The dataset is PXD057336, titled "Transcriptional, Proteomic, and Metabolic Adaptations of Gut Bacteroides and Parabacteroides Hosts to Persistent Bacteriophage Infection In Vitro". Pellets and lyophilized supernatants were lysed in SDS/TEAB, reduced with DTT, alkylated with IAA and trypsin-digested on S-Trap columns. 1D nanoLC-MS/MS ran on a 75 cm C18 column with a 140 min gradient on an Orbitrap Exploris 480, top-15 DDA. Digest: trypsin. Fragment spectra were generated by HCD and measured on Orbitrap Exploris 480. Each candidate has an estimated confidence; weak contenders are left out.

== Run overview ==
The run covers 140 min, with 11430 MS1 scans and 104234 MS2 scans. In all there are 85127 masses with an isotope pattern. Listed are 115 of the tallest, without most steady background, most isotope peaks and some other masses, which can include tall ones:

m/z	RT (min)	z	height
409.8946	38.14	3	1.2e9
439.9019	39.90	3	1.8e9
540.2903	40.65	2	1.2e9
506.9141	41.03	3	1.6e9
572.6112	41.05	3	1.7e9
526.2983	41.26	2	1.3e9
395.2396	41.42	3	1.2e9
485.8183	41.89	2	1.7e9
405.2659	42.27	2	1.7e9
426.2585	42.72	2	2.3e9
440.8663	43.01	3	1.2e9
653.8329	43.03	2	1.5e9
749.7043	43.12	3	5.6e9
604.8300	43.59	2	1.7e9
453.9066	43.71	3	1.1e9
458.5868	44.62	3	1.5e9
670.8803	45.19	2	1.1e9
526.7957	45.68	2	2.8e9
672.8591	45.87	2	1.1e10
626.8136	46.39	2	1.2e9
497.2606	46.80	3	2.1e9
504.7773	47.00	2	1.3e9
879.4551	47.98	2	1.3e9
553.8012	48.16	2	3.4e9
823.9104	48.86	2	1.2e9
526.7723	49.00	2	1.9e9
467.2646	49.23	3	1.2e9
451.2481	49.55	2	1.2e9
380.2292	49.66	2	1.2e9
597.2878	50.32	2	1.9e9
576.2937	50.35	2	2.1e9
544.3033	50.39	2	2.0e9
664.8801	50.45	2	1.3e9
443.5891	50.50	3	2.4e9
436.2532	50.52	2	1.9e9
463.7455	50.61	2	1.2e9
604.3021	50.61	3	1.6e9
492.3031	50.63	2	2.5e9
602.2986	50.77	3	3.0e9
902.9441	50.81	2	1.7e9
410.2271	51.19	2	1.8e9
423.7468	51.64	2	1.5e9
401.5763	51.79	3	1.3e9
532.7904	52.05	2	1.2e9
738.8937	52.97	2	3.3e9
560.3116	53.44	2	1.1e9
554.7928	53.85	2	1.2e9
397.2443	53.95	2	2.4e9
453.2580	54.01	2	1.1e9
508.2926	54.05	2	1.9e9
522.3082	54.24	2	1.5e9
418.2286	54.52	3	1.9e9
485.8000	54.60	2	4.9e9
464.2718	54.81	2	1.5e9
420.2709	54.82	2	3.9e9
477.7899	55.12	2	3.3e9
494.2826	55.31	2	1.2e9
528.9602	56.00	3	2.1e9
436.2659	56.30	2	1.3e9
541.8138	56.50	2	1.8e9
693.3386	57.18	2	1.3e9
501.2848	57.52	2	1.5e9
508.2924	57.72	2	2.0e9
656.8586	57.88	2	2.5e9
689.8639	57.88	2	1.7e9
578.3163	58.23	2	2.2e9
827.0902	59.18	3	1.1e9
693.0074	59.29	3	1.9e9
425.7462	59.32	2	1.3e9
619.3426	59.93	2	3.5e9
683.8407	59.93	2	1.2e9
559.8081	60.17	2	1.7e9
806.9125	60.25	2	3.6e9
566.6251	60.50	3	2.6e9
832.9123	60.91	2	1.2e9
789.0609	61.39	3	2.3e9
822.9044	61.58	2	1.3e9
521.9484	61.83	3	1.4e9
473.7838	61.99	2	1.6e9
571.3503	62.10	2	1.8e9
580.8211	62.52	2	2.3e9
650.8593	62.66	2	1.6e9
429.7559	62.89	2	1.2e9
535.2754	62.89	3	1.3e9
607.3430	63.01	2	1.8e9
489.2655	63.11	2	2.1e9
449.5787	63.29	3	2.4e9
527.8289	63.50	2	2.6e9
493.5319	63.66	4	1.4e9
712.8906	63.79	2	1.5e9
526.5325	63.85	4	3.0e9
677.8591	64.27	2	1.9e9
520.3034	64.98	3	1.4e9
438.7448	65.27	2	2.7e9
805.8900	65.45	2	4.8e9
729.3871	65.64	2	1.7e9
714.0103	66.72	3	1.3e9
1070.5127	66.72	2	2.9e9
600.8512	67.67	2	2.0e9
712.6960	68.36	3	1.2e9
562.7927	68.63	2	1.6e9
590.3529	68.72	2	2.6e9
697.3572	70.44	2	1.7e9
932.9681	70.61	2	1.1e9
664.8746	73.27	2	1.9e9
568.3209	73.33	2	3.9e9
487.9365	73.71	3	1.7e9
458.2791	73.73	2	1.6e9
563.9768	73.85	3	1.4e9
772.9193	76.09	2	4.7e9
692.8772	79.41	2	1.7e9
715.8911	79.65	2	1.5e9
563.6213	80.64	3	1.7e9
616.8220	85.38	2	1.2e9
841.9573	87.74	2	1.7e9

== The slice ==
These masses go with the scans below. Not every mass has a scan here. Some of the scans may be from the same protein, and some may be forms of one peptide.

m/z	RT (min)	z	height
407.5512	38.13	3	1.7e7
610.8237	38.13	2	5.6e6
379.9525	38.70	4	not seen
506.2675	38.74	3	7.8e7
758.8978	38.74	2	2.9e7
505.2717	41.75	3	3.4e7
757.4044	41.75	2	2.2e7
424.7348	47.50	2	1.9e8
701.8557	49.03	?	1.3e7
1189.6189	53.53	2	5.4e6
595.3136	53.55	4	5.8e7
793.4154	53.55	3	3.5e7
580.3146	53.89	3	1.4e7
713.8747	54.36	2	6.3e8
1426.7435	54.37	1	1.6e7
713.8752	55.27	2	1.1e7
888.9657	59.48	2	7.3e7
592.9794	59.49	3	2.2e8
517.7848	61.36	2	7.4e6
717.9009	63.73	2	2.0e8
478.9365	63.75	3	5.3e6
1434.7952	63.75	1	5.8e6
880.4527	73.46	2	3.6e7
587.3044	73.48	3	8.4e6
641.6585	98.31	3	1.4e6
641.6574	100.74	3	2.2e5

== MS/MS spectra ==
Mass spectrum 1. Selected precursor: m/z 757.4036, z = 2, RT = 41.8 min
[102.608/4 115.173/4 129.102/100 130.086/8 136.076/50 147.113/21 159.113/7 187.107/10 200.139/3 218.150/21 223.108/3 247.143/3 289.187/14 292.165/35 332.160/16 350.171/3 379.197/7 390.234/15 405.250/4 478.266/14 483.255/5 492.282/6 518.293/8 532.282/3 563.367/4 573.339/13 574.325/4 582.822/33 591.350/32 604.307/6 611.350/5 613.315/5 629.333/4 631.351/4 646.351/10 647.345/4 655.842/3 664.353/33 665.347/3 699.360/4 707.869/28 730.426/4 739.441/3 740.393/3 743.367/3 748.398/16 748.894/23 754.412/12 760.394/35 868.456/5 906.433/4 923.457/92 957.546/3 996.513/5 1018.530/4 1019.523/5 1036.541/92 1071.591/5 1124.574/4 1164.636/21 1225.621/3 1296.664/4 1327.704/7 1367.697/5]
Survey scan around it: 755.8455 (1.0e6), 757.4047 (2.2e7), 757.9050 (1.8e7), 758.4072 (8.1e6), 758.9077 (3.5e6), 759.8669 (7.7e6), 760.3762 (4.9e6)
Sequence: VSYKLYNQQTAAK (99%)
Source protein: DUF3869 domain-containing protein (DWX27_06545, A0A3E4KQL4, Bacteroides intestinalis)
Assigned peaks: 129.102 (y1-H2O); 130.086 (y1-NH3); 136.076 (immonium Y); 147.113 (y1); 159.113 (a2); 187.107 (b2); 200.139 (y2-H2O); 218.150 (y2); 289.187 (y3); 292.165 (internal YK); 332.160 (b3-H2O); 350.171 (b3); 379.197 (internal SYK); 390.234 (y4); 405.250 (internal YKL); 478.266 (b4); 492.282 (internal SYKL); 518.293 (y5); 573.339 (b5-H2O); 574.325 (b5-NH3); 582.822 (y10²⁺); 591.350 (b5); 604.307 (b10-H2O²⁺); 613.315 (b10²⁺); 646.351 (y6); 655.842 (y11-NH3²⁺); 664.353 (y11²⁺); 699.360 (y12-NH3²⁺); 707.869 (y12²⁺); 743.367 (y7-NH3); 748.398 (precursor-H2O²⁺); 748.894 (precursor-NH3²⁺); 754.412 (b6); 760.394 (y7); 868.456 (b7); 906.433 (y8-NH3); 923.457 (y8); 996.513 (b8); 1018.530 (y9-H2O); 1019.523 (y9-NH3); 1036.541 (y9); 1124.574 (b9); 1164.636 (y10); 1225.621 (b10); 1296.664 (b11); 1327.704 (y11); 1367.697 (b12)
Probably co-isolated: DAEKNNLVVGTQAR (2+), giving 532.282 (y5); 631.351 (y6); 957.546 (y9); 1071.591 (y10)

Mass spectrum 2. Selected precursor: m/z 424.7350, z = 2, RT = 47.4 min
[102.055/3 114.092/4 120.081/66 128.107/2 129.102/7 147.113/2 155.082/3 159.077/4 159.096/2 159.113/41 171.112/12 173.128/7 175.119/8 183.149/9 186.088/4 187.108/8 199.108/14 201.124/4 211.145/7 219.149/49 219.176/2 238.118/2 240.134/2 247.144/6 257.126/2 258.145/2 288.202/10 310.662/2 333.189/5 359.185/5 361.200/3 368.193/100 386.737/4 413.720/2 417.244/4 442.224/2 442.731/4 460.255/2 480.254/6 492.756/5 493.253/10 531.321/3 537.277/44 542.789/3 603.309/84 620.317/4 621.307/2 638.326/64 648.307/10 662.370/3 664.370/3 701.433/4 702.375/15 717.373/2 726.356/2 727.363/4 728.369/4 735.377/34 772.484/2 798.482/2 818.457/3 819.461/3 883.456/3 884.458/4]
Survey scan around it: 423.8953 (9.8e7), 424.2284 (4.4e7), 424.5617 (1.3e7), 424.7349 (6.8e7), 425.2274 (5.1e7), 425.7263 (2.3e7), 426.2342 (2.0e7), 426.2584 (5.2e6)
Sequence: IPTGFTGR (99%)
Source protein: Biotin/lipoyl-binding protein (DW712_00480, A0A414LKQ7, Bacteroides intestinalis)
Assigned peaks: 120.081 (immonium F); 159.077 (internal TG); 171.112 (internal PT-CO); 175.119 (y1); 183.149 (a2); 199.108 (internal PT); 211.145 (b2); 310.662 (y6-H2O²⁺); 333.189 (y3); 359.185 (y7-H2O²⁺); 368.193 (y7²⁺); 480.254 (y4); 537.277 (y5); 620.317 (y6-H2O); 638.326 (y6); 717.373 (y7-H2O); 735.377 (y7)

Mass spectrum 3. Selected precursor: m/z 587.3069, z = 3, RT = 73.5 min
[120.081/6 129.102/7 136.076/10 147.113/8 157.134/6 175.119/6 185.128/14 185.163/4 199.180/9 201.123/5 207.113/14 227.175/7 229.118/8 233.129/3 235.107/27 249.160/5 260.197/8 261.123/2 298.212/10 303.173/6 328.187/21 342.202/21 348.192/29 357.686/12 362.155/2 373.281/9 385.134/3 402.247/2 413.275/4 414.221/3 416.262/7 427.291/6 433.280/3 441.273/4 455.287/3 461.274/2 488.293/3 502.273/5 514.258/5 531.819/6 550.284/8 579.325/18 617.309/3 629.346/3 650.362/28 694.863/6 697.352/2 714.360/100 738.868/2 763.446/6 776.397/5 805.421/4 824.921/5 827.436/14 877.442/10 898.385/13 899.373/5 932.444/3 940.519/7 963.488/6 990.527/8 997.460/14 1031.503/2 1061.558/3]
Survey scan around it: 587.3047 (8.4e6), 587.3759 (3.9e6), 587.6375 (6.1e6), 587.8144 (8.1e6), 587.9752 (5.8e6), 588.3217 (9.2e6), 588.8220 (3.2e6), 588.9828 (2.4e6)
Sequence: (-17.03)-QGDTVNKGDVIAYIQR (99%)
Source protein: Biotin/lipoyl-binding protein (DW712_00480, A0A414LKQ7, Bacteroides intestinalis)
Assigned peaks: 136.076 (immonium Y); 175.119 (y1); 385.134 (b4); 416.262 (y3); 579.325 (y4); 650.362 (y5); 763.446 (y6); 898.385 (b9); 997.460 (b10)

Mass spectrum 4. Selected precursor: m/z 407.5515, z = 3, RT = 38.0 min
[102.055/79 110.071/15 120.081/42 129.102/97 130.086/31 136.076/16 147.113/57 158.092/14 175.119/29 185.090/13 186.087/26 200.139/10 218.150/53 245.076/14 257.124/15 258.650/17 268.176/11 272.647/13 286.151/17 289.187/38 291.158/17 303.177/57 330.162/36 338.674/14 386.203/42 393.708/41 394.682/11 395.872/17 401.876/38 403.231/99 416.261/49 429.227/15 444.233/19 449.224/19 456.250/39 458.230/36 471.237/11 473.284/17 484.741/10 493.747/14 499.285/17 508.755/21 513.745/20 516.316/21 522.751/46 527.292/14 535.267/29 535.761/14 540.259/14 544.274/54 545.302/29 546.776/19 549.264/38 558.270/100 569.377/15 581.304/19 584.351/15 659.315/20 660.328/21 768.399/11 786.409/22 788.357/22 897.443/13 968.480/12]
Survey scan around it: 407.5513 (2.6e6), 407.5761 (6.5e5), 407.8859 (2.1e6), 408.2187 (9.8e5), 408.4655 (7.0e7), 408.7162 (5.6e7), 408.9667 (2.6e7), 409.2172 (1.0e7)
Sequence: KRFEDELQR (99%)
Source protein: Biotin/lipoyl-binding protein (DW712_00480, A0A414LKQ7, Bacteroides intestinalis)
Assigned peaks: 102.055 (immonium E); 120.081 (immonium F); 158.092 (y1-NH3); 175.119 (y1); 268.176 (b2-NH3); 272.647 (b4-NH3²⁺); 286.151 (y2-NH3); 303.177 (y2); 330.162 (b5-NH3²⁺); 338.674 (b5²⁺); 394.682 (b6-NH3²⁺); 401.876 (precursor-NH3³⁺); 416.261 (y3); 527.292 (y4-H2O); 545.302 (y4); 546.776 (y8²⁺); 659.315 (b5-NH3); 660.328 (y5); 788.357 (b6-NH3)
Probably co-isolated: ARLDKSDEEAINAAK (4+), giving 147.113 (y1); 218.150 (y2); 289.187 (y3); 403.231 (y4); 516.316 (y5); 584.351 (b5); 786.409 (b7)

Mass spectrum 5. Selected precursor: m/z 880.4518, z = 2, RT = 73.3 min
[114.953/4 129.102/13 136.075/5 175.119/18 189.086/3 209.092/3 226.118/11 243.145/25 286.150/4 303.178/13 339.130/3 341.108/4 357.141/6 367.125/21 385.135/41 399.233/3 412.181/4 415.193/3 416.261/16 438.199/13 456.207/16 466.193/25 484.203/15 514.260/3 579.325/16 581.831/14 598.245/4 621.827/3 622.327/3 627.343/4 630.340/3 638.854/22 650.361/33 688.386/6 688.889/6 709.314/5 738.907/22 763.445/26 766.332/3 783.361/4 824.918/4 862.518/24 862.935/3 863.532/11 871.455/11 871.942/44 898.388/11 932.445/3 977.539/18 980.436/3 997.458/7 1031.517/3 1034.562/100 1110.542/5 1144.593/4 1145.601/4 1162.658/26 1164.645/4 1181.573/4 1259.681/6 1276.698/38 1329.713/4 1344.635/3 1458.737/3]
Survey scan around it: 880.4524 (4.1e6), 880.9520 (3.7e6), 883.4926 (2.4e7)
Same neutral mass as scan 3, at another charge and at about the same time. The peaks in common include that scan's b4, b9, b10, y1, y3, y4, y5 and y6.
Sequence: (-17.03)-QGDTVNKGDVIAYIQR (99%)
Source protein: Biotin/lipoyl-binding protein (DW712_00480, A0A414LKQ7, Bacteroides intestinalis)
Assigned peaks: 136.075 (immonium Y); 175.119 (y1); 243.145 (internal NK); 286.150 (y2-NH3); 303.178 (y2); 357.141 (a4); 367.125 (b4-H2O); 385.135 (b4); 399.233 (y3-NH3); 415.193 (internal NKGD); 416.261 (y3); 456.207 (a5); 466.193 (b5-H2O); 484.203 (b5); 579.325 (y4); 581.831 (y10²⁺); 598.245 (b6); 630.340 (y11-NH3²⁺); 638.854 (y11²⁺); 650.361 (y5); 688.386 (y12²⁺); 688.889 (y12²⁺ isotope); 709.314 (b7-NH3); 738.907 (y13²⁺); 763.445 (y6); 766.332 (b8-NH3); 783.361 (b8); 862.518 (y7); 871.942 (precursor-NH3²⁺); 898.388 (b9); 977.539 (y8); 980.436 (b10-NH3); 997.458 (b10); 1034.562 (y9); 1110.542 (b11); 1162.658 (y10); 1181.573 (b12); 1259.681 (y11-NH3); 1276.698 (y11); 1344.635 (b13)

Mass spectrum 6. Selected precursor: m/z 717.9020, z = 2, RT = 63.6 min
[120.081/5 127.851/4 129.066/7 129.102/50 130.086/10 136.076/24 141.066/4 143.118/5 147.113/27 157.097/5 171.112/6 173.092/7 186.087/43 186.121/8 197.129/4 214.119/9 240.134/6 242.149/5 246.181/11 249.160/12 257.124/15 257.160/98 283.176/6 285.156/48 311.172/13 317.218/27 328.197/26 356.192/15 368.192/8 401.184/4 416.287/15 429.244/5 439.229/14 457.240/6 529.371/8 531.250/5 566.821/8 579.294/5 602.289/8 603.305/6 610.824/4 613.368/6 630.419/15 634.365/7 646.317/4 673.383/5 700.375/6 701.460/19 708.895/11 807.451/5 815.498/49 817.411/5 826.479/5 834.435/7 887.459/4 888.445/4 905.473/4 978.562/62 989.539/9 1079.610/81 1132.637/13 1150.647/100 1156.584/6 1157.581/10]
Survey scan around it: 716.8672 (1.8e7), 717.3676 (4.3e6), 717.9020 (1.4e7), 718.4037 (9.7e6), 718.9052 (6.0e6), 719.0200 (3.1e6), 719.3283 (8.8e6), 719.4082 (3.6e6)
Sequence: AGGVATYNATLVAVK (99%)
Source protein: DUF3869 domain-containing protein (DWX27_06545, A0A3E4KQL4, Bacteroides intestinalis)
Assigned peaks: 129.066 (b2); 129.102 (y1-H2O); 130.086 (y1-NH3); 136.076 (immonium Y); 143.118 (internal VA-CO); 147.113 (y1); 157.097 (internal GV); 171.112 (internal VA); 173.092 (internal AT); 186.087 (b3); 214.119 (internal GGV); 246.181 (y2); 257.160 (a4); 285.156 (b4); 317.218 (y3); 328.197 (a5); 356.192 (b5); 416.287 (y4); 429.244 (a6); 439.229 (b6-H2O); 457.240 (b6); 529.371 (y5); 566.821 (y11-H2O²⁺); 602.289 (b7-H2O); 630.419 (y6); 673.383 (y14-H2O²⁺); 701.460 (y7); 708.895 (precursor-H2O²⁺); 815.498 (y8); 978.562 (y9); 1079.610 (y10); 1132.637 (y11-H2O); 1150.647 (y11)

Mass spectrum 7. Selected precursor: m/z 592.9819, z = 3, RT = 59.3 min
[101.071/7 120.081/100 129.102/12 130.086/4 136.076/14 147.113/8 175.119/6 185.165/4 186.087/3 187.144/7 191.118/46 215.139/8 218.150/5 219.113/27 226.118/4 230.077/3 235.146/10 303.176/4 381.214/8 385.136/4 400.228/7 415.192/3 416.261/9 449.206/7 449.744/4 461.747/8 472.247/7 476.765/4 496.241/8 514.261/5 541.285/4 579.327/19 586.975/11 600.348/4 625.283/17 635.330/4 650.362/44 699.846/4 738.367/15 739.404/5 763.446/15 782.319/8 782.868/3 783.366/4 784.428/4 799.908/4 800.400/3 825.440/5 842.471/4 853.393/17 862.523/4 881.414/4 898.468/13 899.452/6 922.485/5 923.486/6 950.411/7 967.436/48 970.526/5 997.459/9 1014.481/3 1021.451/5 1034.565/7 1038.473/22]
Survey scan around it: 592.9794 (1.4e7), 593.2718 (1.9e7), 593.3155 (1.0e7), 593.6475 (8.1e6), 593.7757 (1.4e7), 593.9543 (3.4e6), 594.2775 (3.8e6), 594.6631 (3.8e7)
Compared with scan 3, this peptide measures about 17.03 Da heavier. The peaks in common include scan 3's y1, y3, y4, y5 and y6. Shifted by that mass: that scan's b10 to 1014.481.
Sequence: QGDTVNKGDVIAYIQR (99%)
Source protein: Biotin/lipoyl-binding protein (DW712_00480, A0A414LKQ7, Bacteroides intestinalis)
Assigned peaks: 101.071 (a1); 136.076 (immonium Y); 175.119 (y1); 186.087 (b2); 303.176 (y2); 385.136 (b4-NH3); 415.192 (internal NKGD); 416.261 (y3); 449.206 (b9-H2O²⁺); 579.327 (y4); 586.975 (precursor-H2O³⁺); 650.362 (y5); 763.446 (y6); 783.366 (b8-NH3); 800.400 (b8); 862.523 (y7); 997.459 (b10-NH3); 1014.481 (b10); 1034.565 (y9)
Probably co-isolated: FANDLEDYAK (2+), giving 147.113 (y1); 218.150 (y2); 219.113 (b2); 381.214 (y3); 496.241 (y4); 625.283 (y5); 738.367 (y6); 853.393 (y7); 967.436 (y8); 1038.473 (y9)

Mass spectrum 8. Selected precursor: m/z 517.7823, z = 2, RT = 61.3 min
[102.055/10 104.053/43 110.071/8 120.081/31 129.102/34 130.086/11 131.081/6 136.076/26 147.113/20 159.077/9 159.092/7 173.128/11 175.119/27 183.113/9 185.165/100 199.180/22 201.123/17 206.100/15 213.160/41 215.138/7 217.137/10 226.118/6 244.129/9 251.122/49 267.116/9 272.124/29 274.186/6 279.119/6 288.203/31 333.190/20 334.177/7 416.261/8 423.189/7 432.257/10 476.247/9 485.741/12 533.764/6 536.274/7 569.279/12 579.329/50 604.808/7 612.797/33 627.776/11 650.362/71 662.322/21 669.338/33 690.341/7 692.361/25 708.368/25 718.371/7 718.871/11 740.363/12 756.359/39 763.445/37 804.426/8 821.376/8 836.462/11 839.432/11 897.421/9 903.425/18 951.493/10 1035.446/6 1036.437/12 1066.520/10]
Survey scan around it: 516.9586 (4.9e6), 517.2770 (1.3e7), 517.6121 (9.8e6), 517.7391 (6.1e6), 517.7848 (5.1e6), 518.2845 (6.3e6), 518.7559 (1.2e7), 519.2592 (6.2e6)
Against scan 7, this peptide measures about 742.37 Da lighter. Shared peaks include scan 7's y1, y3, y4, y5 and y6.
Sequence: GDVIAYIQR (90%)
Source protein: Biotin/lipoyl-binding protein (DW712_00480, A0A414LKQ7, Bacteroides intestinalis)
Assigned peaks: 136.076 (immonium Y); 175.119 (y1); 244.129 (a3); 272.124 (b3); 416.261 (y3); 476.247 (internal AYIQ); 579.329 (y4); 650.362 (y5); 763.445 (y6)
Probably co-isolated: LVLSADDKEFVGTR (3+), giving 213.160 (b2); 333.190 (y3); 432.257 (y4); 708.368 (y6); 836.462 (y7); 951.493 (y8); 1066.520 (y9)

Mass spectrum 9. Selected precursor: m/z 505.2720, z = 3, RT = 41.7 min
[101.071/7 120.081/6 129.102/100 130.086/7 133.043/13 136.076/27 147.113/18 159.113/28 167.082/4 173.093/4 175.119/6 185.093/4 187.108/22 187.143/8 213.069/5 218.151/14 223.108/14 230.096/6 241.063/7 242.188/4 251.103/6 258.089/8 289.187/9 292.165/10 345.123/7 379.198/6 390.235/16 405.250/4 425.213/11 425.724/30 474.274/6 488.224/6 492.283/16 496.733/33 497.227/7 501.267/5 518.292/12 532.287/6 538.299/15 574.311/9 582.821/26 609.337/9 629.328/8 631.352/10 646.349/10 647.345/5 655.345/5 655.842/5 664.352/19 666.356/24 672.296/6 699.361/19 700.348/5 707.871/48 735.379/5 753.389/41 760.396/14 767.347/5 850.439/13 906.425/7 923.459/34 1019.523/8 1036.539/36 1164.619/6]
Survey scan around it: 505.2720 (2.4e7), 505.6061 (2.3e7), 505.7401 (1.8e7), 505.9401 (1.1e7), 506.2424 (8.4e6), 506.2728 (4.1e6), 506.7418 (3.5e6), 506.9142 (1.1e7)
The same neutral mass as scan 1, in a different charge state and at about the same time. The peaks in common include scan 1's y5, y6, y7, y8, y9, y10²⁺, y11²⁺ and y12²⁺.
Sequence: VSYKLYNQQTAAK (99%)
Source protein: DUF3869 domain-containing protein (DWX27_06545, A0A3E4KQL4, Bacteroides intestinalis)
Assigned peaks: 101.071 (immonium Q); 129.102 (y1-H2O); 130.086 (y1-NH3); 136.076 (immonium Y); 147.113 (y1); 159.113 (a2); 173.093 (internal TA); 187.108 (b2); 218.151 (y2); 223.108 (internal SY-CO); 242.188 (internal KL); 251.103 (internal SY); 289.187 (y3); 292.165 (internal YK); 379.198 (internal SYK); 390.235 (y4); 405.250 (internal YKL); 425.724 (b7-H2O²⁺); 492.283 (internal SYKL); 501.267 (y5-NH3); 518.292 (y5); 574.311 (y10-NH3²⁺); 582.821 (y10²⁺); 629.328 (y6-NH3); 646.349 (y6); 655.345 (y11-H2O²⁺); 655.842 (y11-NH3²⁺); 664.352 (y11²⁺); 699.361 (y12-NH3²⁺); 707.871 (y12²⁺); 760.396 (y7); 850.439 (b7-H2O); 906.425 (y8-NH3); 923.459 (y8); 1019.523 (y9-NH3); 1036.539 (y9)
Probably co-isolated: C(+57.02)PSGALSYR (2+), giving 175.119 (y1); 258.089 (b2); 345.123 (b3); 425.213 (y3); 538.299 (y4); 609.337 (y5); 666.356 (y6); 753.389 (y7)

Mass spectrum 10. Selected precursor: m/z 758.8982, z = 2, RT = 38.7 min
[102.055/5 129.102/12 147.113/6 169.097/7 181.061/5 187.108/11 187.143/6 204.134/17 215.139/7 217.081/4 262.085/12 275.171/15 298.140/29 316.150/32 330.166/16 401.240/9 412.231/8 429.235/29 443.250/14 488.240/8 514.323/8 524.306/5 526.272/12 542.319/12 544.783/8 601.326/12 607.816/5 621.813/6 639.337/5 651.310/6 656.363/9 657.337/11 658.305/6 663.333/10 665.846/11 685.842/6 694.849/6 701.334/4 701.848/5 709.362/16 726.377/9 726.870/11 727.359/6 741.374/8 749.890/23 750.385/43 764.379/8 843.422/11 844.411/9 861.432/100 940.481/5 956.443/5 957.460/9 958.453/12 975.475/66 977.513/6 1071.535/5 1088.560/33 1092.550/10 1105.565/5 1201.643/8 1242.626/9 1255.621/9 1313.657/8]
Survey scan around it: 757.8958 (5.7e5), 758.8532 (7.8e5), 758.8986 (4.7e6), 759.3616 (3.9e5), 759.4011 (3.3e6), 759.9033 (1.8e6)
Sequence: VSELLNPTHNHAGK (99%)
Source protein: DUF3869 domain-containing protein (DWX27_06545, A0A3E4KQL4, Bacteroides intestinalis)
Assigned peaks: 102.055 (immonium E); 129.102 (y1-H2O); 147.113 (y1); 169.097 (b2-H2O); 187.108 (b2); 204.134 (y2); 217.081 (internal SE); 275.171 (y3); 298.140 (b3-H2O); 316.150 (b3); 330.166 (internal SEL); 401.240 (a4); 412.231 (y4); 429.235 (b4); 443.250 (internal SELL); 488.240 (y9²⁺); 514.323 (a5); 524.306 (b5-H2O); 526.272 (y5); 542.319 (b5); 544.783 (y10²⁺); 601.326 (y11²⁺); 621.813 (b11²⁺); 639.337 (b6-NH3); 656.363 (b6); 657.337 (b12²⁺); 658.305 (internal PTHNHA); 663.333 (y6); 665.846 (y12²⁺); 685.842 (b13²⁺); 709.362 (y13²⁺); 749.890 (precursor-H2O²⁺); 750.385 (precursor-NH3²⁺); 764.379 (y7); 843.422 (y8-H2O); 844.411 (y8-NH3); 861.432 (y8); 957.460 (y9-H2O); 958.453 (y9-NH3); 975.475 (y9); 1071.535 (y10-NH3); 1088.560 (y10); 1105.565 (b10); 1201.643 (y11); 1242.626 (b11); 1313.657 (b12)

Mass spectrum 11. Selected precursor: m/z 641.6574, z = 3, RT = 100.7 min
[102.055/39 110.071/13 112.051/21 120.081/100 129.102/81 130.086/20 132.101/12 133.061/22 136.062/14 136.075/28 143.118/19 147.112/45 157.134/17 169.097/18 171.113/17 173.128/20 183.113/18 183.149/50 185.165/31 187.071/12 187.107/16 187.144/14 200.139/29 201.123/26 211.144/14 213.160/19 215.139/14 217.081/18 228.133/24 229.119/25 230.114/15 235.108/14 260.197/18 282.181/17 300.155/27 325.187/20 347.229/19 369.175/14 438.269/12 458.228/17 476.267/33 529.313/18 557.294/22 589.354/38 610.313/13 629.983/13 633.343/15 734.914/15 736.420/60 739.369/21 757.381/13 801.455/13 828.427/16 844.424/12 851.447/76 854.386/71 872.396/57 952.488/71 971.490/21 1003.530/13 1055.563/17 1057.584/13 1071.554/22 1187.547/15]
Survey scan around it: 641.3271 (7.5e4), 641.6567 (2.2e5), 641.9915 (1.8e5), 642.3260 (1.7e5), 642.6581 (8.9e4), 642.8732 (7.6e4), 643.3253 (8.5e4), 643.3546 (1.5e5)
Sequence: EGEVKDVDVTDFIESLK (99%)
Source protein: DUF3869 domain-containing protein (DWX27_06545, A0A3E4KQL4, Bacteroides intestinalis)
Assigned peaks: 102.055 (a1); 120.081 (immonium F); 129.102 (y1-H2O); 130.086 (y1-NH3); 147.112 (y1); 173.128 (internal VT-CO); 183.113 (internal VT-H2O); 187.071 (b2); 201.123 (internal VT); 217.081 (internal TD); 229.119 (internal EV); 260.197 (y2); 347.229 (y3); 476.267 (y4); 589.354 (y5); 633.343 (y11²⁺); 736.420 (y6); 739.369 (b7-H2O); 757.381 (b7); 851.447 (y7); 854.386 (b8-H2O); 872.396 (b8); 952.488 (y8); 1187.547 (b11)

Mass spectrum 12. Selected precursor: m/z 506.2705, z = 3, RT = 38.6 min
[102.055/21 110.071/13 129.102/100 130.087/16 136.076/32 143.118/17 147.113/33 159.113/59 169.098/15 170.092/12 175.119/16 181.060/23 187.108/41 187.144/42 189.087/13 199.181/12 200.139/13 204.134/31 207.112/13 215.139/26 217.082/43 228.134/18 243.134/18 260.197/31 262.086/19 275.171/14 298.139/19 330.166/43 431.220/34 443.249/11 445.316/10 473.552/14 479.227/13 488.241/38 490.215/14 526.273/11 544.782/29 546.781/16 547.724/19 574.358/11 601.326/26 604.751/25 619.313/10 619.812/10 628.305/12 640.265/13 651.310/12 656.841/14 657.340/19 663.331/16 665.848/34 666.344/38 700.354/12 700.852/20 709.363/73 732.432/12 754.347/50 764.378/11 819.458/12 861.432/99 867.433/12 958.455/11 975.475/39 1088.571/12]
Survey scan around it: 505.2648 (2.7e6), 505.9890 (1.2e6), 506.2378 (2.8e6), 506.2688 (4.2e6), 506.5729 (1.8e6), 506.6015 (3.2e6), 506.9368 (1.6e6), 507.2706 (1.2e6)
Same neutral mass as scan 10, in a different charge state and at about the same time. Shared peaks include that scan's y7, y8, y9, y9²⁺, y10²⁺, y11²⁺, y12²⁺ and y13²⁺.
Sequence: VSELLNPTHNHAGK (90%)
Source protein: DUF3869 domain-containing protein (DWX27_06545, A0A3E4KQL4, Bacteroides intestinalis)
Assigned peaks: 102.055 (immonium E); 110.071 (immonium H); 129.102 (y1-H2O); 130.087 (y1-NH3); 147.113 (y1); 159.113 (a2); 169.098 (b2-H2O); 187.108 (b2); 189.087 (internal SE-CO); 200.139 (internal LN-CO); 204.134 (y2); 215.139 (internal EL-CO); 217.082 (internal SE); 228.134 (internal LN); 243.134 (internal EL); 275.171 (y3); 298.139 (b3-H2O); 330.166 (internal SEL); 431.220 (y8²⁺); 443.249 (internal SELL); 488.241 (y9²⁺); 490.215 (internal THNH); 526.273 (y5); 544.782 (y10²⁺); 601.326 (y11²⁺); 656.841 (y12-H2O²⁺); 657.340 (b12²⁺); 663.331 (y6); 665.848 (y12²⁺); 666.344 (y12²⁺ isotope); 700.354 (y13-H2O²⁺); 700.852 (y13-NH3²⁺); 709.363 (y13²⁺); 764.378 (y7); 861.432 (y8); 958.455 (y9-NH3); 975.475 (y9)

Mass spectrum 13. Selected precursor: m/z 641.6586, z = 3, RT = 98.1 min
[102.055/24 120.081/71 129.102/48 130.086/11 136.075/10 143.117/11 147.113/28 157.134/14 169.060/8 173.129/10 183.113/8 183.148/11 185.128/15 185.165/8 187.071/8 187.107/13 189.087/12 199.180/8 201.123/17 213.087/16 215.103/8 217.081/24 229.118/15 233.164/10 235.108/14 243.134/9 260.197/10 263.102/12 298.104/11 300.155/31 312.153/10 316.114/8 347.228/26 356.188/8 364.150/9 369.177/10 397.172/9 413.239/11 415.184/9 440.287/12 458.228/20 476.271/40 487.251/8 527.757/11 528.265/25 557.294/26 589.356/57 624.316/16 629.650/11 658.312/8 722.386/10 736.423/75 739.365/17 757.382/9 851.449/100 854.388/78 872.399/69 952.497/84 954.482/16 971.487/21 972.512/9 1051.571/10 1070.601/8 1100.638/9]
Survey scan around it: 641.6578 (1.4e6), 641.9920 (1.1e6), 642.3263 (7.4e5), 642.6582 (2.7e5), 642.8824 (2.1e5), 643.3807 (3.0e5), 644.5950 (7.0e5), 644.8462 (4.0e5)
The same precursor as scan 11, but 3 min earlier. Shared peaks include scan 11's y1, y2, y3, y4, y5, y6, y7 and y8.
Sequence: EGEVKDVDVTDFIESLK (99%)
Source protein: DUF3869 domain-containing protein (DWX27_06545, A0A3E4KQL4, Bacteroides intestinalis)
Assigned peaks: 102.055 (a1); 120.081 (immonium F); 129.102 (y1-H2O); 130.086 (y1-NH3); 147.113 (y1); 169.060 (b2-H2O); 173.129 (internal VT-CO); 183.113 (internal VT-H2O); 187.071 (b2); 187.107 (internal DV-CO); 189.087 (internal TD-CO); 201.123 (internal VT); 215.103 (internal DV); 217.081 (internal TD); 229.118 (internal EV); 235.108 (internal DF-CO); 243.134 (internal IE); 260.197 (y2); 263.102 (internal DF); 298.104 (b3-H2O); 316.114 (b3); 347.228 (y3); 364.150 (internal TDF); 397.172 (b4-H2O); 415.184 (b4); 458.228 (internal KDVD); 476.271 (y4); 527.757 (b10-H2O²⁺); 589.356 (y5); 658.312 (b6); 736.423 (y6); 739.365 (b7-H2O); 757.382 (b7); 851.449 (y7); 854.388 (b8-H2O); 872.399 (b8); 952.497 (y8); 1051.571 (y9)

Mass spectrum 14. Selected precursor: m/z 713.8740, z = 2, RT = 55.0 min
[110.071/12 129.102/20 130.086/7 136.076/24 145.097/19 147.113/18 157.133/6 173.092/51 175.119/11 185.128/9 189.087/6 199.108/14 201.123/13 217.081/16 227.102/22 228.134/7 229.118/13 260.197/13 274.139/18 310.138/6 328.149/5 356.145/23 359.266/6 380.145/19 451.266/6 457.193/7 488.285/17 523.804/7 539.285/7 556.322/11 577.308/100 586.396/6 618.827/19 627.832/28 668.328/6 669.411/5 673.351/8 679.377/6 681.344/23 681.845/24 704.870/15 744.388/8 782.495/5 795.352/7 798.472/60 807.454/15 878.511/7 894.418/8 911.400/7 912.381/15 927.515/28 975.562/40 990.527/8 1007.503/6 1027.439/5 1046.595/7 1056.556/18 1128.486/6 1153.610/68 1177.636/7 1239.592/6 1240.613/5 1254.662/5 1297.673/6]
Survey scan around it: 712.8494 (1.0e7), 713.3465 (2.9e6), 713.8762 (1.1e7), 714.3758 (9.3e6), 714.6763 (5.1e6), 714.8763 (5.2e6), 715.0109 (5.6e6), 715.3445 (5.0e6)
Sequence: TATPEEPDQVVIK (99%)
Source protein: DUF3869 domain-containing protein (DWX27_06545, A0A3E4KQL4, Bacteroides intestinalis)
Assigned peaks: 129.102 (y1-H2O); 130.086 (y1-NH3); 145.097 (a2); 147.113 (y1); 173.092 (b2); 199.108 (internal TP); 227.102 (internal PE); 228.134 (internal QV); 260.197 (y2); 274.139 (b3); 310.138 (internal TPE-H2O); 328.149 (internal TPE); 356.145 (internal PEE); 359.266 (y3); 457.193 (internal TPEE); 539.285 (internal PDQVV); 577.308 (y10²⁺); 586.396 (y5); 618.827 (y11-H2O²⁺); 627.832 (y11²⁺); 704.870 (precursor-H2O²⁺); 798.472 (y7); 927.515 (y8); 1056.556 (y9); 1153.610 (y10); 1254.662 (y11)

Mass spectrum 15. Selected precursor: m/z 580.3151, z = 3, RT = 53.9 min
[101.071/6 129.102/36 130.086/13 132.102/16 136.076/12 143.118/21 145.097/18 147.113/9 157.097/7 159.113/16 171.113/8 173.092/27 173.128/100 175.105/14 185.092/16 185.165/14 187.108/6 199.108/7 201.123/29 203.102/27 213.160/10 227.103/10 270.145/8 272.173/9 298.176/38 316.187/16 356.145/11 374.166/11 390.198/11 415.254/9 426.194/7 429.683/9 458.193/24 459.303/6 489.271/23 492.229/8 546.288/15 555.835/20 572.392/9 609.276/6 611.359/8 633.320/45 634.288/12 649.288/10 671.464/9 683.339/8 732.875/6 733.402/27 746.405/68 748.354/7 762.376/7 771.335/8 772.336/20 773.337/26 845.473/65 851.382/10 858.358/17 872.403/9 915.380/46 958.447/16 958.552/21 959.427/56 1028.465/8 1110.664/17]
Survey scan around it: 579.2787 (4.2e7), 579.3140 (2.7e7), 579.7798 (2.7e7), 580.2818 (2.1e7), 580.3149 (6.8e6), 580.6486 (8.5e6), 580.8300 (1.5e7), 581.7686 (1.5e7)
Relative to scan 14, the neutral mass is about 312.19 Da heavier. The peaks in common include that scan's b2. Shifted by that mass, divided by the ion's charge: scan 14's y1 to 459.303 (y4 here), y2 to 572.392 (y5 here), y3 to 671.464 (y6 here), y7 to 1110.664 (y10 here), y10²⁺ to 733.402 (y13²⁺ here).
Sequence: TATPEEPDQVVIKGVR (90%)
Source protein: DUF3869 domain-containing protein (DWX27_06545, A0A3E4KQL4, Bacteroides intestinalis)
Assigned peaks: 101.071 (immonium Q); 145.097 (a2); 173.092 (b2); 459.303 (y4); 489.271 (y13³⁺); 555.835 (y10²⁺); 572.392 (y5); 611.359 (y11-H2O²⁺); 671.464 (y6); 733.402 (y13²⁺); 1110.664 (y10)
Probably co-isolated: TTIVLSGVNEK (2+), giving 147.113 (y1); 203.102 (b2); 316.187 (b3); 390.198 (y3); 415.254 (b4); 546.288 (y5); 633.320 (y6); 746.405 (y7); 845.473 (y8); 958.552 (y9)

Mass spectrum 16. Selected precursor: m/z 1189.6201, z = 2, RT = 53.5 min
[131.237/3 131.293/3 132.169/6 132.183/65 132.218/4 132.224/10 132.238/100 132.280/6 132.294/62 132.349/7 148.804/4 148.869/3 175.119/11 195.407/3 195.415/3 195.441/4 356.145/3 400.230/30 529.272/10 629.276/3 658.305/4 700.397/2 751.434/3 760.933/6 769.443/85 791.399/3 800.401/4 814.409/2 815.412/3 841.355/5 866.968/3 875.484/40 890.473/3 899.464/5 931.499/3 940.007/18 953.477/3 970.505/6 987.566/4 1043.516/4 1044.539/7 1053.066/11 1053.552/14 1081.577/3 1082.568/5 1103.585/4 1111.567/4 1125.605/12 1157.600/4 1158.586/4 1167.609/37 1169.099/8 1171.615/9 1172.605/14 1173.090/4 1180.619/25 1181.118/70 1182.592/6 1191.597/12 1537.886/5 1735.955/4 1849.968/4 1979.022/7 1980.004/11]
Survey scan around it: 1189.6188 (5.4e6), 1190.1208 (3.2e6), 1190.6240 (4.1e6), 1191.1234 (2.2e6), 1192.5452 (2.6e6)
Against scan 14, this peptide measures about 951.49 Da heavier. Moved by the same mass, divided by the ion's charge: scan 14's y5 to 1537.886 (y14 here), y10²⁺ to 1053.066 (y19²⁺ here), y11²⁺ to 1103.585 (y20²⁺ here).
Sequence: TATPEEPDQVVIKGVREEGPAR (99%)
Source protein: DUF3869 domain-containing protein (DWX27_06545, A0A3E4KQL4, Bacteroides intestinalis)
Assigned peaks: 175.119 (y1); 356.145 (internal PEE); 400.230 (y4); 529.272 (y5); 629.276 (b6); 760.933 (y14-NH3²⁺); 769.443 (y14²⁺); 814.409 (y7); 841.355 (b8); 866.968 (y16-NH3²⁺); 875.484 (y16²⁺); 931.499 (y17-NH3²⁺); 940.007 (y17²⁺); 953.477 (y9-NH3); 970.505 (y9); 1044.539 (y19-NH3²⁺); 1053.066 (y19²⁺); 1081.577 (y10-NH3); 1103.585 (y20²⁺); 1180.619 (precursor-H2O²⁺); 1181.118 (precursor-NH3²⁺); 1537.886 (y14); 1849.968 (b17); 1979.022 (b18)

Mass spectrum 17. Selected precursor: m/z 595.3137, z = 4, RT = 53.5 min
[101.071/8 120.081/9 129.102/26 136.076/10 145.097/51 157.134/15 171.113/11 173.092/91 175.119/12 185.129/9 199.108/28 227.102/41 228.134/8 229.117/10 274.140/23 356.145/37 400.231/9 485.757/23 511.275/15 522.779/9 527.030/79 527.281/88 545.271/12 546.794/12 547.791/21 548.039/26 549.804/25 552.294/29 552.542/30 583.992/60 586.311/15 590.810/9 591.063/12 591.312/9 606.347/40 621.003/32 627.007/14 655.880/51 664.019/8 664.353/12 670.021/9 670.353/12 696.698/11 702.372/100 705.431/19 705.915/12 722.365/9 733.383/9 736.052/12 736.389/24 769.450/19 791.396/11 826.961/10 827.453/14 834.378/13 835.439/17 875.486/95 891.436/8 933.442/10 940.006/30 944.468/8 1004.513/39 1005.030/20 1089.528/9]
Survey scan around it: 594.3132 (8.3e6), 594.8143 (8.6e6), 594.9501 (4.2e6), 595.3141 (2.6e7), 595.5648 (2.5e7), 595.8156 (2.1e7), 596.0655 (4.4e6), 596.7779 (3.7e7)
Same neutral mass as scan 16, at another charge and at about the same time. Recurring here: that scan's y1, y4, y14²⁺, y16²⁺ and y17²⁺.
Sequence: TATPEEPDQVVIKGVREEGPAR (99%)
Source protein: DUF3869 domain-containing protein (DWX27_06545, A0A3E4KQL4, Bacteroides intestinalis)
Assigned peaks: 101.071 (immonium Q); 145.097 (a2); 171.113 (internal TP-CO); 173.092 (b2); 175.119 (y1); 199.108 (internal TP); 227.102 (internal PE); 228.134 (internal QV); 274.140 (b3); 356.145 (internal PEE); 400.231 (y4); 485.757 (y9²⁺); 527.030 (y19⁴⁺); 527.281 (y19⁴⁺ isotope); 549.804 (y10²⁺); 552.294 (y20⁴⁺); 552.542 (y20⁴⁺ isotope); 583.992 (y16³⁺); 590.810 (precursor-H2O⁴⁺); 591.063 (precursor-NH3⁴⁺); 591.312 (precursor-NH3⁴⁺ isotope); 606.347 (y11²⁺); 627.007 (y17³⁺); 655.880 (y12²⁺); 670.021 (y18³⁺); 670.353 (y18³⁺ isotope); 702.372 (y19³⁺); 733.383 (b14²⁺); 736.052 (y20³⁺); 736.389 (y20³⁺ isotope); 769.450 (y14²⁺); 826.961 (y15²⁺); 875.486 (y16²⁺); 940.006 (y17²⁺)

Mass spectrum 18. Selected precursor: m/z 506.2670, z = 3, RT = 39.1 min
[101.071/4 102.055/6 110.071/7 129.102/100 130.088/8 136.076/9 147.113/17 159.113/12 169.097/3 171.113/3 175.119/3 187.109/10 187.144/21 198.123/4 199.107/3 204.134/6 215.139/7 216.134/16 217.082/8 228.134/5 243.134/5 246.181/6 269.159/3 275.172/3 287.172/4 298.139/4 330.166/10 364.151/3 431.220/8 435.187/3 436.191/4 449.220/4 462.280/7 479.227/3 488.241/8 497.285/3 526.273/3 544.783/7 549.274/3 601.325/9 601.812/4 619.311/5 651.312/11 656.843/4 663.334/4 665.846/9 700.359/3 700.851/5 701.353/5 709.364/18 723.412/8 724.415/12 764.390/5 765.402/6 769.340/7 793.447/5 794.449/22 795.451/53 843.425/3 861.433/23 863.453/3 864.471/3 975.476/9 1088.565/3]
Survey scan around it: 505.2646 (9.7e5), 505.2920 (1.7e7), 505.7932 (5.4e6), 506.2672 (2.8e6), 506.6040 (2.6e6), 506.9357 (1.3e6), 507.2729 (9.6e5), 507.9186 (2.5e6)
The same neutral mass as scan 10, at another charge and at about the same time. Recurring here: that scan's y8, y9, y9²⁺, y10, y10²⁺, y11²⁺, y12²⁺ and y13²⁺.
Sequence: VSELLNPTHNHAGK (99%)
Source protein: DUF3869 domain-containing protein (DWX27_06545, A0A3E4KQL4, Bacteroides intestinalis)
Assigned peaks: 102.055 (immonium E); 110.071 (immonium H); 129.102 (y1-H2O); 130.088 (y1-NH3); 147.113 (y1); 159.113 (a2); 169.097 (b2-H2O); 187.109 (b2); 204.134 (y2); 275.172 (y3); 298.139 (b3-H2O); 330.166 (internal SEL); 431.220 (y8²⁺); 488.241 (y9²⁺); 526.273 (y5); 544.783 (y10²⁺); 601.325 (y11²⁺); 656.843 (y12-H2O²⁺); 663.334 (y6); 665.846 (y12²⁺); 700.359 (y13-H2O²⁺); 700.851 (y13-NH3²⁺); 701.353 (y13-NH3²⁺ isotope); 709.364 (y13²⁺); 843.425 (y8-H2O); 861.433 (y8); 975.476 (y9); 1088.565 (y10)

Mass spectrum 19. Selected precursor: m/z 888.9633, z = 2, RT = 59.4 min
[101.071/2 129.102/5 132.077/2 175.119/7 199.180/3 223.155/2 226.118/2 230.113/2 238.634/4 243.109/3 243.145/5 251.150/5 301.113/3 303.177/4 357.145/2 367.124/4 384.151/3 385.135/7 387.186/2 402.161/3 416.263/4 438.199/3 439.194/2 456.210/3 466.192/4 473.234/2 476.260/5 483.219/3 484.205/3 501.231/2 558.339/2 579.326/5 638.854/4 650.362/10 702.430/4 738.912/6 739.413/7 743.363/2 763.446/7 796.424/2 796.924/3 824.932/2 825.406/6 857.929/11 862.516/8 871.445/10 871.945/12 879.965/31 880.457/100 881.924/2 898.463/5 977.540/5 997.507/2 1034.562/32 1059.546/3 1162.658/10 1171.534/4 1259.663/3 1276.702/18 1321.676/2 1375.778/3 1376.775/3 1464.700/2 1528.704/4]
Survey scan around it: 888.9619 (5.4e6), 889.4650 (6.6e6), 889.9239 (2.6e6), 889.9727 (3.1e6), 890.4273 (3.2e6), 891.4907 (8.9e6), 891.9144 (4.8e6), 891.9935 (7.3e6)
Same neutral mass as scan 7, in a different charge state and at about the same time. The peaks in common include that scan's y1, y2, y3, y4, y5, y6, y7 and y9.
Sequence: QGDTVNKGDVIAYIQR (99%)
Source protein: Biotin/lipoyl-binding protein (DW712_00480, A0A414LKQ7, Bacteroides intestinalis)
Assigned peaks: 101.071 (a1); 175.119 (y1); 243.145 (internal NK); 301.113 (b3); 303.177 (y2); 384.151 (b4-H2O); 385.135 (b4-NH3); 402.161 (b4); 416.263 (y3); 473.234 (a5); 483.219 (b5-H2O); 484.205 (b5-NH3); 501.231 (b5); 579.326 (y4); 638.854 (y11²⁺); 650.362 (y5); 738.912 (y13²⁺); 739.413 (y13²⁺ isotope); 743.363 (b7); 763.446 (y6); 796.424 (y14²⁺); 796.924 (y14²⁺ isotope); 824.932 (y15²⁺); 862.516 (y7); 879.965 (precursor-H2O²⁺); 880.457 (precursor-NH3²⁺); 977.540 (y8); 1034.562 (y9); 1162.658 (y10); 1259.663 (y11-NH3); 1276.702 (y11); 1375.778 (y12); 1376.775 (y12 isotope)

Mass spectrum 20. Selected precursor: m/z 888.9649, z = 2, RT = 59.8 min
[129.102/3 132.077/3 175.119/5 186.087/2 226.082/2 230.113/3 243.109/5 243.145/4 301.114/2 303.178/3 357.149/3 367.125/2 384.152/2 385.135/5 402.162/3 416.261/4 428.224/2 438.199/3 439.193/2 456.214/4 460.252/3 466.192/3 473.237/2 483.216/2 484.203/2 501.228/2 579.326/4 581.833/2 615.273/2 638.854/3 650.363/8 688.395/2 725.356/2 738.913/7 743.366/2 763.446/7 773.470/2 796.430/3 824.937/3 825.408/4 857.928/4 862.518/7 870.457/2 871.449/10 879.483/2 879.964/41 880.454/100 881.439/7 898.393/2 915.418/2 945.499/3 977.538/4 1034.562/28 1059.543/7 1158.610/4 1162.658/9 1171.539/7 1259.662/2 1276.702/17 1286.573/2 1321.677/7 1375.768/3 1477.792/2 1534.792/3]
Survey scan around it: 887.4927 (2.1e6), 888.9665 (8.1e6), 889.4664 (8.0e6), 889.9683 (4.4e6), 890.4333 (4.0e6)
The same precursor as scan 19 and at about the same time. Recurring here: scan 19's y9, y10, y11, y11²⁺, y12, y13²⁺, y14²⁺ and y15²⁺.
Sequence: QGDTVNKGDVIAYIQR (99%)
Source protein: Biotin/lipoyl-binding protein (DW712_00480, A0A414LKQ7, Bacteroides intestinalis)
Assigned peaks: 175.119 (y1); 186.087 (b2); 243.145 (internal NK); 301.114 (b3); 303.178 (y2); 384.152 (b4-H2O); 385.135 (b4-NH3); 402.162 (b4); 416.261 (y3); 473.237 (a5); 483.216 (b5-H2O); 484.203 (b5-NH3); 501.228 (b5); 579.326 (y4); 581.833 (y10²⁺); 615.273 (b6); 638.854 (y11²⁺); 650.363 (y5); 725.356 (b7-H2O); 738.913 (y13²⁺); 743.366 (b7); 763.446 (y6); 796.430 (y14²⁺); 824.937 (y15²⁺); 862.518 (y7); 879.964 (precursor-H2O²⁺); 880.454 (precursor-NH3²⁺); 898.393 (b9-NH3); 915.418 (b9); 977.538 (y8); 1034.562 (y9); 1162.658 (y10); 1276.702 (y11); 1375.768 (y12)

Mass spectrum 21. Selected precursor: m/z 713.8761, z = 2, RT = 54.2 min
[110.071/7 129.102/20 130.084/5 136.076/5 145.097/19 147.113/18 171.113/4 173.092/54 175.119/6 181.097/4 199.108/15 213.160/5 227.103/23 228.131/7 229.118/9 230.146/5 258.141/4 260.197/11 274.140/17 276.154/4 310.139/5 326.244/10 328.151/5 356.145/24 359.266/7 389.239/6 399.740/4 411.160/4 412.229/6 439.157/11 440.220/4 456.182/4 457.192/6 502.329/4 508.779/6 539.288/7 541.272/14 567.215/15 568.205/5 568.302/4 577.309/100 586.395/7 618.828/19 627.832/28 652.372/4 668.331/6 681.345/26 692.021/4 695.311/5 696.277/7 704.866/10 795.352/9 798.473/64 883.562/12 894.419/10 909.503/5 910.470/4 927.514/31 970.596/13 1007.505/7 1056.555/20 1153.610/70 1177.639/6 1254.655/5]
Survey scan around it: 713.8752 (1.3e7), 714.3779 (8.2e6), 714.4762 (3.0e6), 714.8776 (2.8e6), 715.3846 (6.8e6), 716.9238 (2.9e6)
The same precursor as scan 14. The peaks in common include that scan's y5, y7, y8, y9, y10, y10²⁺, y11 and y11²⁺.
Sequence: TATPEEPDQVVIK (99%)
Source protein: DUF3869 domain-containing protein (DWX27_06545, A0A3E4KQL4, Bacteroides intestinalis)
Assigned peaks: 129.102 (y1-H2O); 130.084 (y1-NH3); 145.097 (a2); 147.113 (y1); 171.113 (internal TP-CO); 173.092 (b2); 181.097 (internal TP-H2O); 199.108 (internal TP); 213.160 (internal VI); 227.103 (internal PE); 260.197 (y2); 274.140 (b3); 310.139 (internal TPE-H2O); 328.151 (internal TPE); 356.145 (internal PEE); 359.266 (y3); 399.740 (y7²⁺); 457.192 (internal TPEE); 568.302 (y10-H2O²⁺); 577.309 (y10²⁺); 586.395 (y5); 618.828 (y11-H2O²⁺); 627.832 (y11²⁺); 704.866 (precursor-H2O²⁺); 798.473 (y7); 909.503 (y8-H2O); 927.514 (y8); 1056.555 (y9); 1153.610 (y10); 1254.655 (y11)

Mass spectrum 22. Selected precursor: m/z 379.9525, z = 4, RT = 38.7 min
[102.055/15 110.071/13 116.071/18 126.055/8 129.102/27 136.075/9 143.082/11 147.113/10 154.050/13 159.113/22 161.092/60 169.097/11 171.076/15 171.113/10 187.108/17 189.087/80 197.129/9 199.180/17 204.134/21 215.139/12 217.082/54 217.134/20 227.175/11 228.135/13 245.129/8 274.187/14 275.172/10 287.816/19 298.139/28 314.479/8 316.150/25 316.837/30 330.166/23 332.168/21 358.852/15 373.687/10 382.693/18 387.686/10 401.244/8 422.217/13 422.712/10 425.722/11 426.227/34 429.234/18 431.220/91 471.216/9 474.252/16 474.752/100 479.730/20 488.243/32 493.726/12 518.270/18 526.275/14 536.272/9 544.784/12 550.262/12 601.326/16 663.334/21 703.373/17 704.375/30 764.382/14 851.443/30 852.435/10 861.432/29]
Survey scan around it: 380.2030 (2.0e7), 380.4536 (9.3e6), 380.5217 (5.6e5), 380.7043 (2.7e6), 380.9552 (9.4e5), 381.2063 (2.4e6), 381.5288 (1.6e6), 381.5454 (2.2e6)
Same neutral mass as scan 10, in a different charge state and at about the same time. Recurring here: scan 10's y3, y5, y6, y7, y8, y9²⁺, y10²⁺ and y11²⁺.
Sequence: VSELLNPTHNHAGK (99%)
Source protein: DUF3869 domain-containing protein (DWX27_06545, A0A3E4KQL4, Bacteroides intestinalis)
Assigned peaks: 102.055 (immonium E); 110.071 (immonium H); 129.102 (y1-H2O); 147.113 (y1); 159.113 (a2); 169.097 (b2-H2O); 187.108 (b2); 204.134 (y2); 275.172 (y3); 287.816 (y8³⁺); 298.139 (b3-H2O); 316.150 (b3); 330.166 (internal SEL); 332.168 (y6²⁺); 373.687 (y7-H2O²⁺); 382.693 (y7²⁺); 422.217 (y8-H2O²⁺); 422.712 (y8-NH3²⁺); 429.234 (b4); 431.220 (y8²⁺); 479.730 (y9-NH3²⁺); 488.243 (y9²⁺); 526.275 (y5); 536.272 (y10-NH3²⁺); 544.784 (y10²⁺); 601.326 (y11²⁺); 663.334 (y6); 764.382 (y7); 861.432 (y8)

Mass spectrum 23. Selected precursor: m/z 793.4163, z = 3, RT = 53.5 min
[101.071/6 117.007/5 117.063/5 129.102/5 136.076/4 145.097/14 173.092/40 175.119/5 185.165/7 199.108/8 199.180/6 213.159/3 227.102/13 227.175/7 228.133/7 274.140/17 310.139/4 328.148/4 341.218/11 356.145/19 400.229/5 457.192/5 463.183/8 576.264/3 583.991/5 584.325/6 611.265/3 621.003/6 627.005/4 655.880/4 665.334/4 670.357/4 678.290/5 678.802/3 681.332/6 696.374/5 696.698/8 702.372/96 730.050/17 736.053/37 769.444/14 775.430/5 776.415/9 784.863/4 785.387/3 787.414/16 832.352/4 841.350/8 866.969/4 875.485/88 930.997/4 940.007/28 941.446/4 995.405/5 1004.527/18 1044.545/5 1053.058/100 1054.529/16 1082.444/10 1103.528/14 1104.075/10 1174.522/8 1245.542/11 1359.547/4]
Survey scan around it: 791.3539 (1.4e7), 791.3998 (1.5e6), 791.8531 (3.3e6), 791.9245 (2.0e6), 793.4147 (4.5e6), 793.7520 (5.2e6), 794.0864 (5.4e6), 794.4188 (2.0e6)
The same neutral mass as scan 17, in a different charge state and at about the same time. The peaks in common include that scan's y1, y4, y12²⁺, y14²⁺, y16²⁺, y17²⁺, y19³⁺ and y20³⁺.
Sequence: TATPEEPDQVVIKGVREEGPAR (90%)
Source protein: DUF3869 domain-containing protein (DWX27_06545, A0A3E4KQL4, Bacteroides intestinalis)
Assigned peaks: 101.071 (immonium Q); 145.097 (a2); 173.092 (b2); 175.119 (y1); 185.165 (internal VI-CO); 199.108 (internal TP); 213.159 (internal VI); 227.102 (internal PE); 228.133 (internal QV); 274.140 (b3); 310.139 (internal TPE-H2O); 328.148 (internal TPE); 356.145 (internal PEE); 400.229 (y4); 457.192 (internal TPEE); 611.265 (b6-H2O); 655.880 (y12²⁺); 702.372 (y19³⁺); 736.053 (y20³⁺); 769.444 (y14²⁺); 787.414 (precursor-H2O³⁺); 841.350 (b8); 866.969 (y16-NH3²⁺); 875.485 (y16²⁺); 930.997 (y17-H2O²⁺); 940.007 (y17²⁺); 1004.527 (y18²⁺); 1044.545 (y19-NH3²⁺); 1053.058 (y19²⁺)

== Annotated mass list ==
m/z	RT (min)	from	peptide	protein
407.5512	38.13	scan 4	KRFEDELQR	Biotin/lipoyl-binding protein (A0A414LKQ7)
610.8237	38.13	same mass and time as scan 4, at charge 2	KRFEDELQR	Biotin/lipoyl-binding protein (A0A414LKQ7)
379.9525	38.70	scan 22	VSELLNPTHNHAGK	DUF3869 domain-containing protein (A0A3E4KQL4)
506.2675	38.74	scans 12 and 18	VSELLNPTHNHAGK	DUF3869 domain-containing protein (A0A3E4KQL4)
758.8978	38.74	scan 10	VSELLNPTHNHAGK	DUF3869 domain-containing protein (A0A3E4KQL4)
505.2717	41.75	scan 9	VSYKLYNQQTAAK	DUF3869 domain-containing protein (A0A3E4KQL4)
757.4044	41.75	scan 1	VSYKLYNQQTAAK	DUF3869 domain-containing protein (A0A3E4KQL4)
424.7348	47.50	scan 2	IPTGFTGR	Biotin/lipoyl-binding protein (A0A414LKQ7)
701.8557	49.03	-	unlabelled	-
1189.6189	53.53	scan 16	TATPEEPDQVVIKGVREEGPAR	DUF3869 domain-containing protein (A0A3E4KQL4)
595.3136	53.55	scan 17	TATPEEPDQVVIKGVREEGPAR	DUF3869 domain-containing protein (A0A3E4KQL4)
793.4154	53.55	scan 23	TATPEEPDQVVIKGVREEGPAR	DUF3869 domain-containing protein (A0A3E4KQL4)
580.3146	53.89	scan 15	TATPEEPDQVVIKGVR	DUF3869 domain-containing protein (A0A3E4KQL4)
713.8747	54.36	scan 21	TATPEEPDQVVIK	DUF3869 domain-containing protein (A0A3E4KQL4)
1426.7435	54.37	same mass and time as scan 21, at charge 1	TATPEEPDQVVIK	DUF3869 domain-containing protein (A0A3E4KQL4)
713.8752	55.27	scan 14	TATPEEPDQVVIK	DUF3869 domain-containing protein (A0A3E4KQL4)
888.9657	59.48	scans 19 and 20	QGDTVNKGDVIAYIQR	Biotin/lipoyl-binding protein (A0A414LKQ7)
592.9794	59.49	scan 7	QGDTVNKGDVIAYIQR	Biotin/lipoyl-binding protein (A0A414LKQ7)
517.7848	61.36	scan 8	GDVIAYIQR	Biotin/lipoyl-binding protein (A0A414LKQ7)
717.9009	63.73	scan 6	AGGVATYNATLVAVK	DUF3869 domain-containing protein (A0A3E4KQL4)
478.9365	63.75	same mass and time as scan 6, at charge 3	AGGVATYNATLVAVK	DUF3869 domain-containing protein (A0A3E4KQL4)
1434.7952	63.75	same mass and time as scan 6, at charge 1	AGGVATYNATLVAVK	DUF3869 domain-containing protein (A0A3E4KQL4)
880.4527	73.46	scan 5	(-17.03)-QGDTVNKGDVIAYIQR	Biotin/lipoyl-binding protein (A0A414LKQ7)
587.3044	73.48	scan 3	(-17.03)-QGDTVNKGDVIAYIQR	Biotin/lipoyl-binding protein (A0A414LKQ7)
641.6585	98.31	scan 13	EGEVKDVDVTDFIESLK	DUF3869 domain-containing protein (A0A3E4KQL4)
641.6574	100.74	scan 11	EGEVKDVDVTDFIESLK	DUF3869 domain-containing protein (A0A3E4KQL4)

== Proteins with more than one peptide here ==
- Scans 1, 6, 9, 10, 11, 12, 13, 14, 15, 16, 17, 18, 21, 22 and 23: 7 peptides of DUF3869 domain-containing protein (DWX27_06545, A0A3E4KQL4, Bacteroides intestinalis). These scans cover residues 118-168 and 183-212 of its 302 residues.
- Scans 2, 3, 4, 5, 7, 8, 19 and 20: 4 peptides of Biotin/lipoyl-binding protein (DW712_00480, A0A414LKQ7, Bacteroides intestinalis). These scans cover residues 475-483, 556-563 and 571-586 of its 591 residues.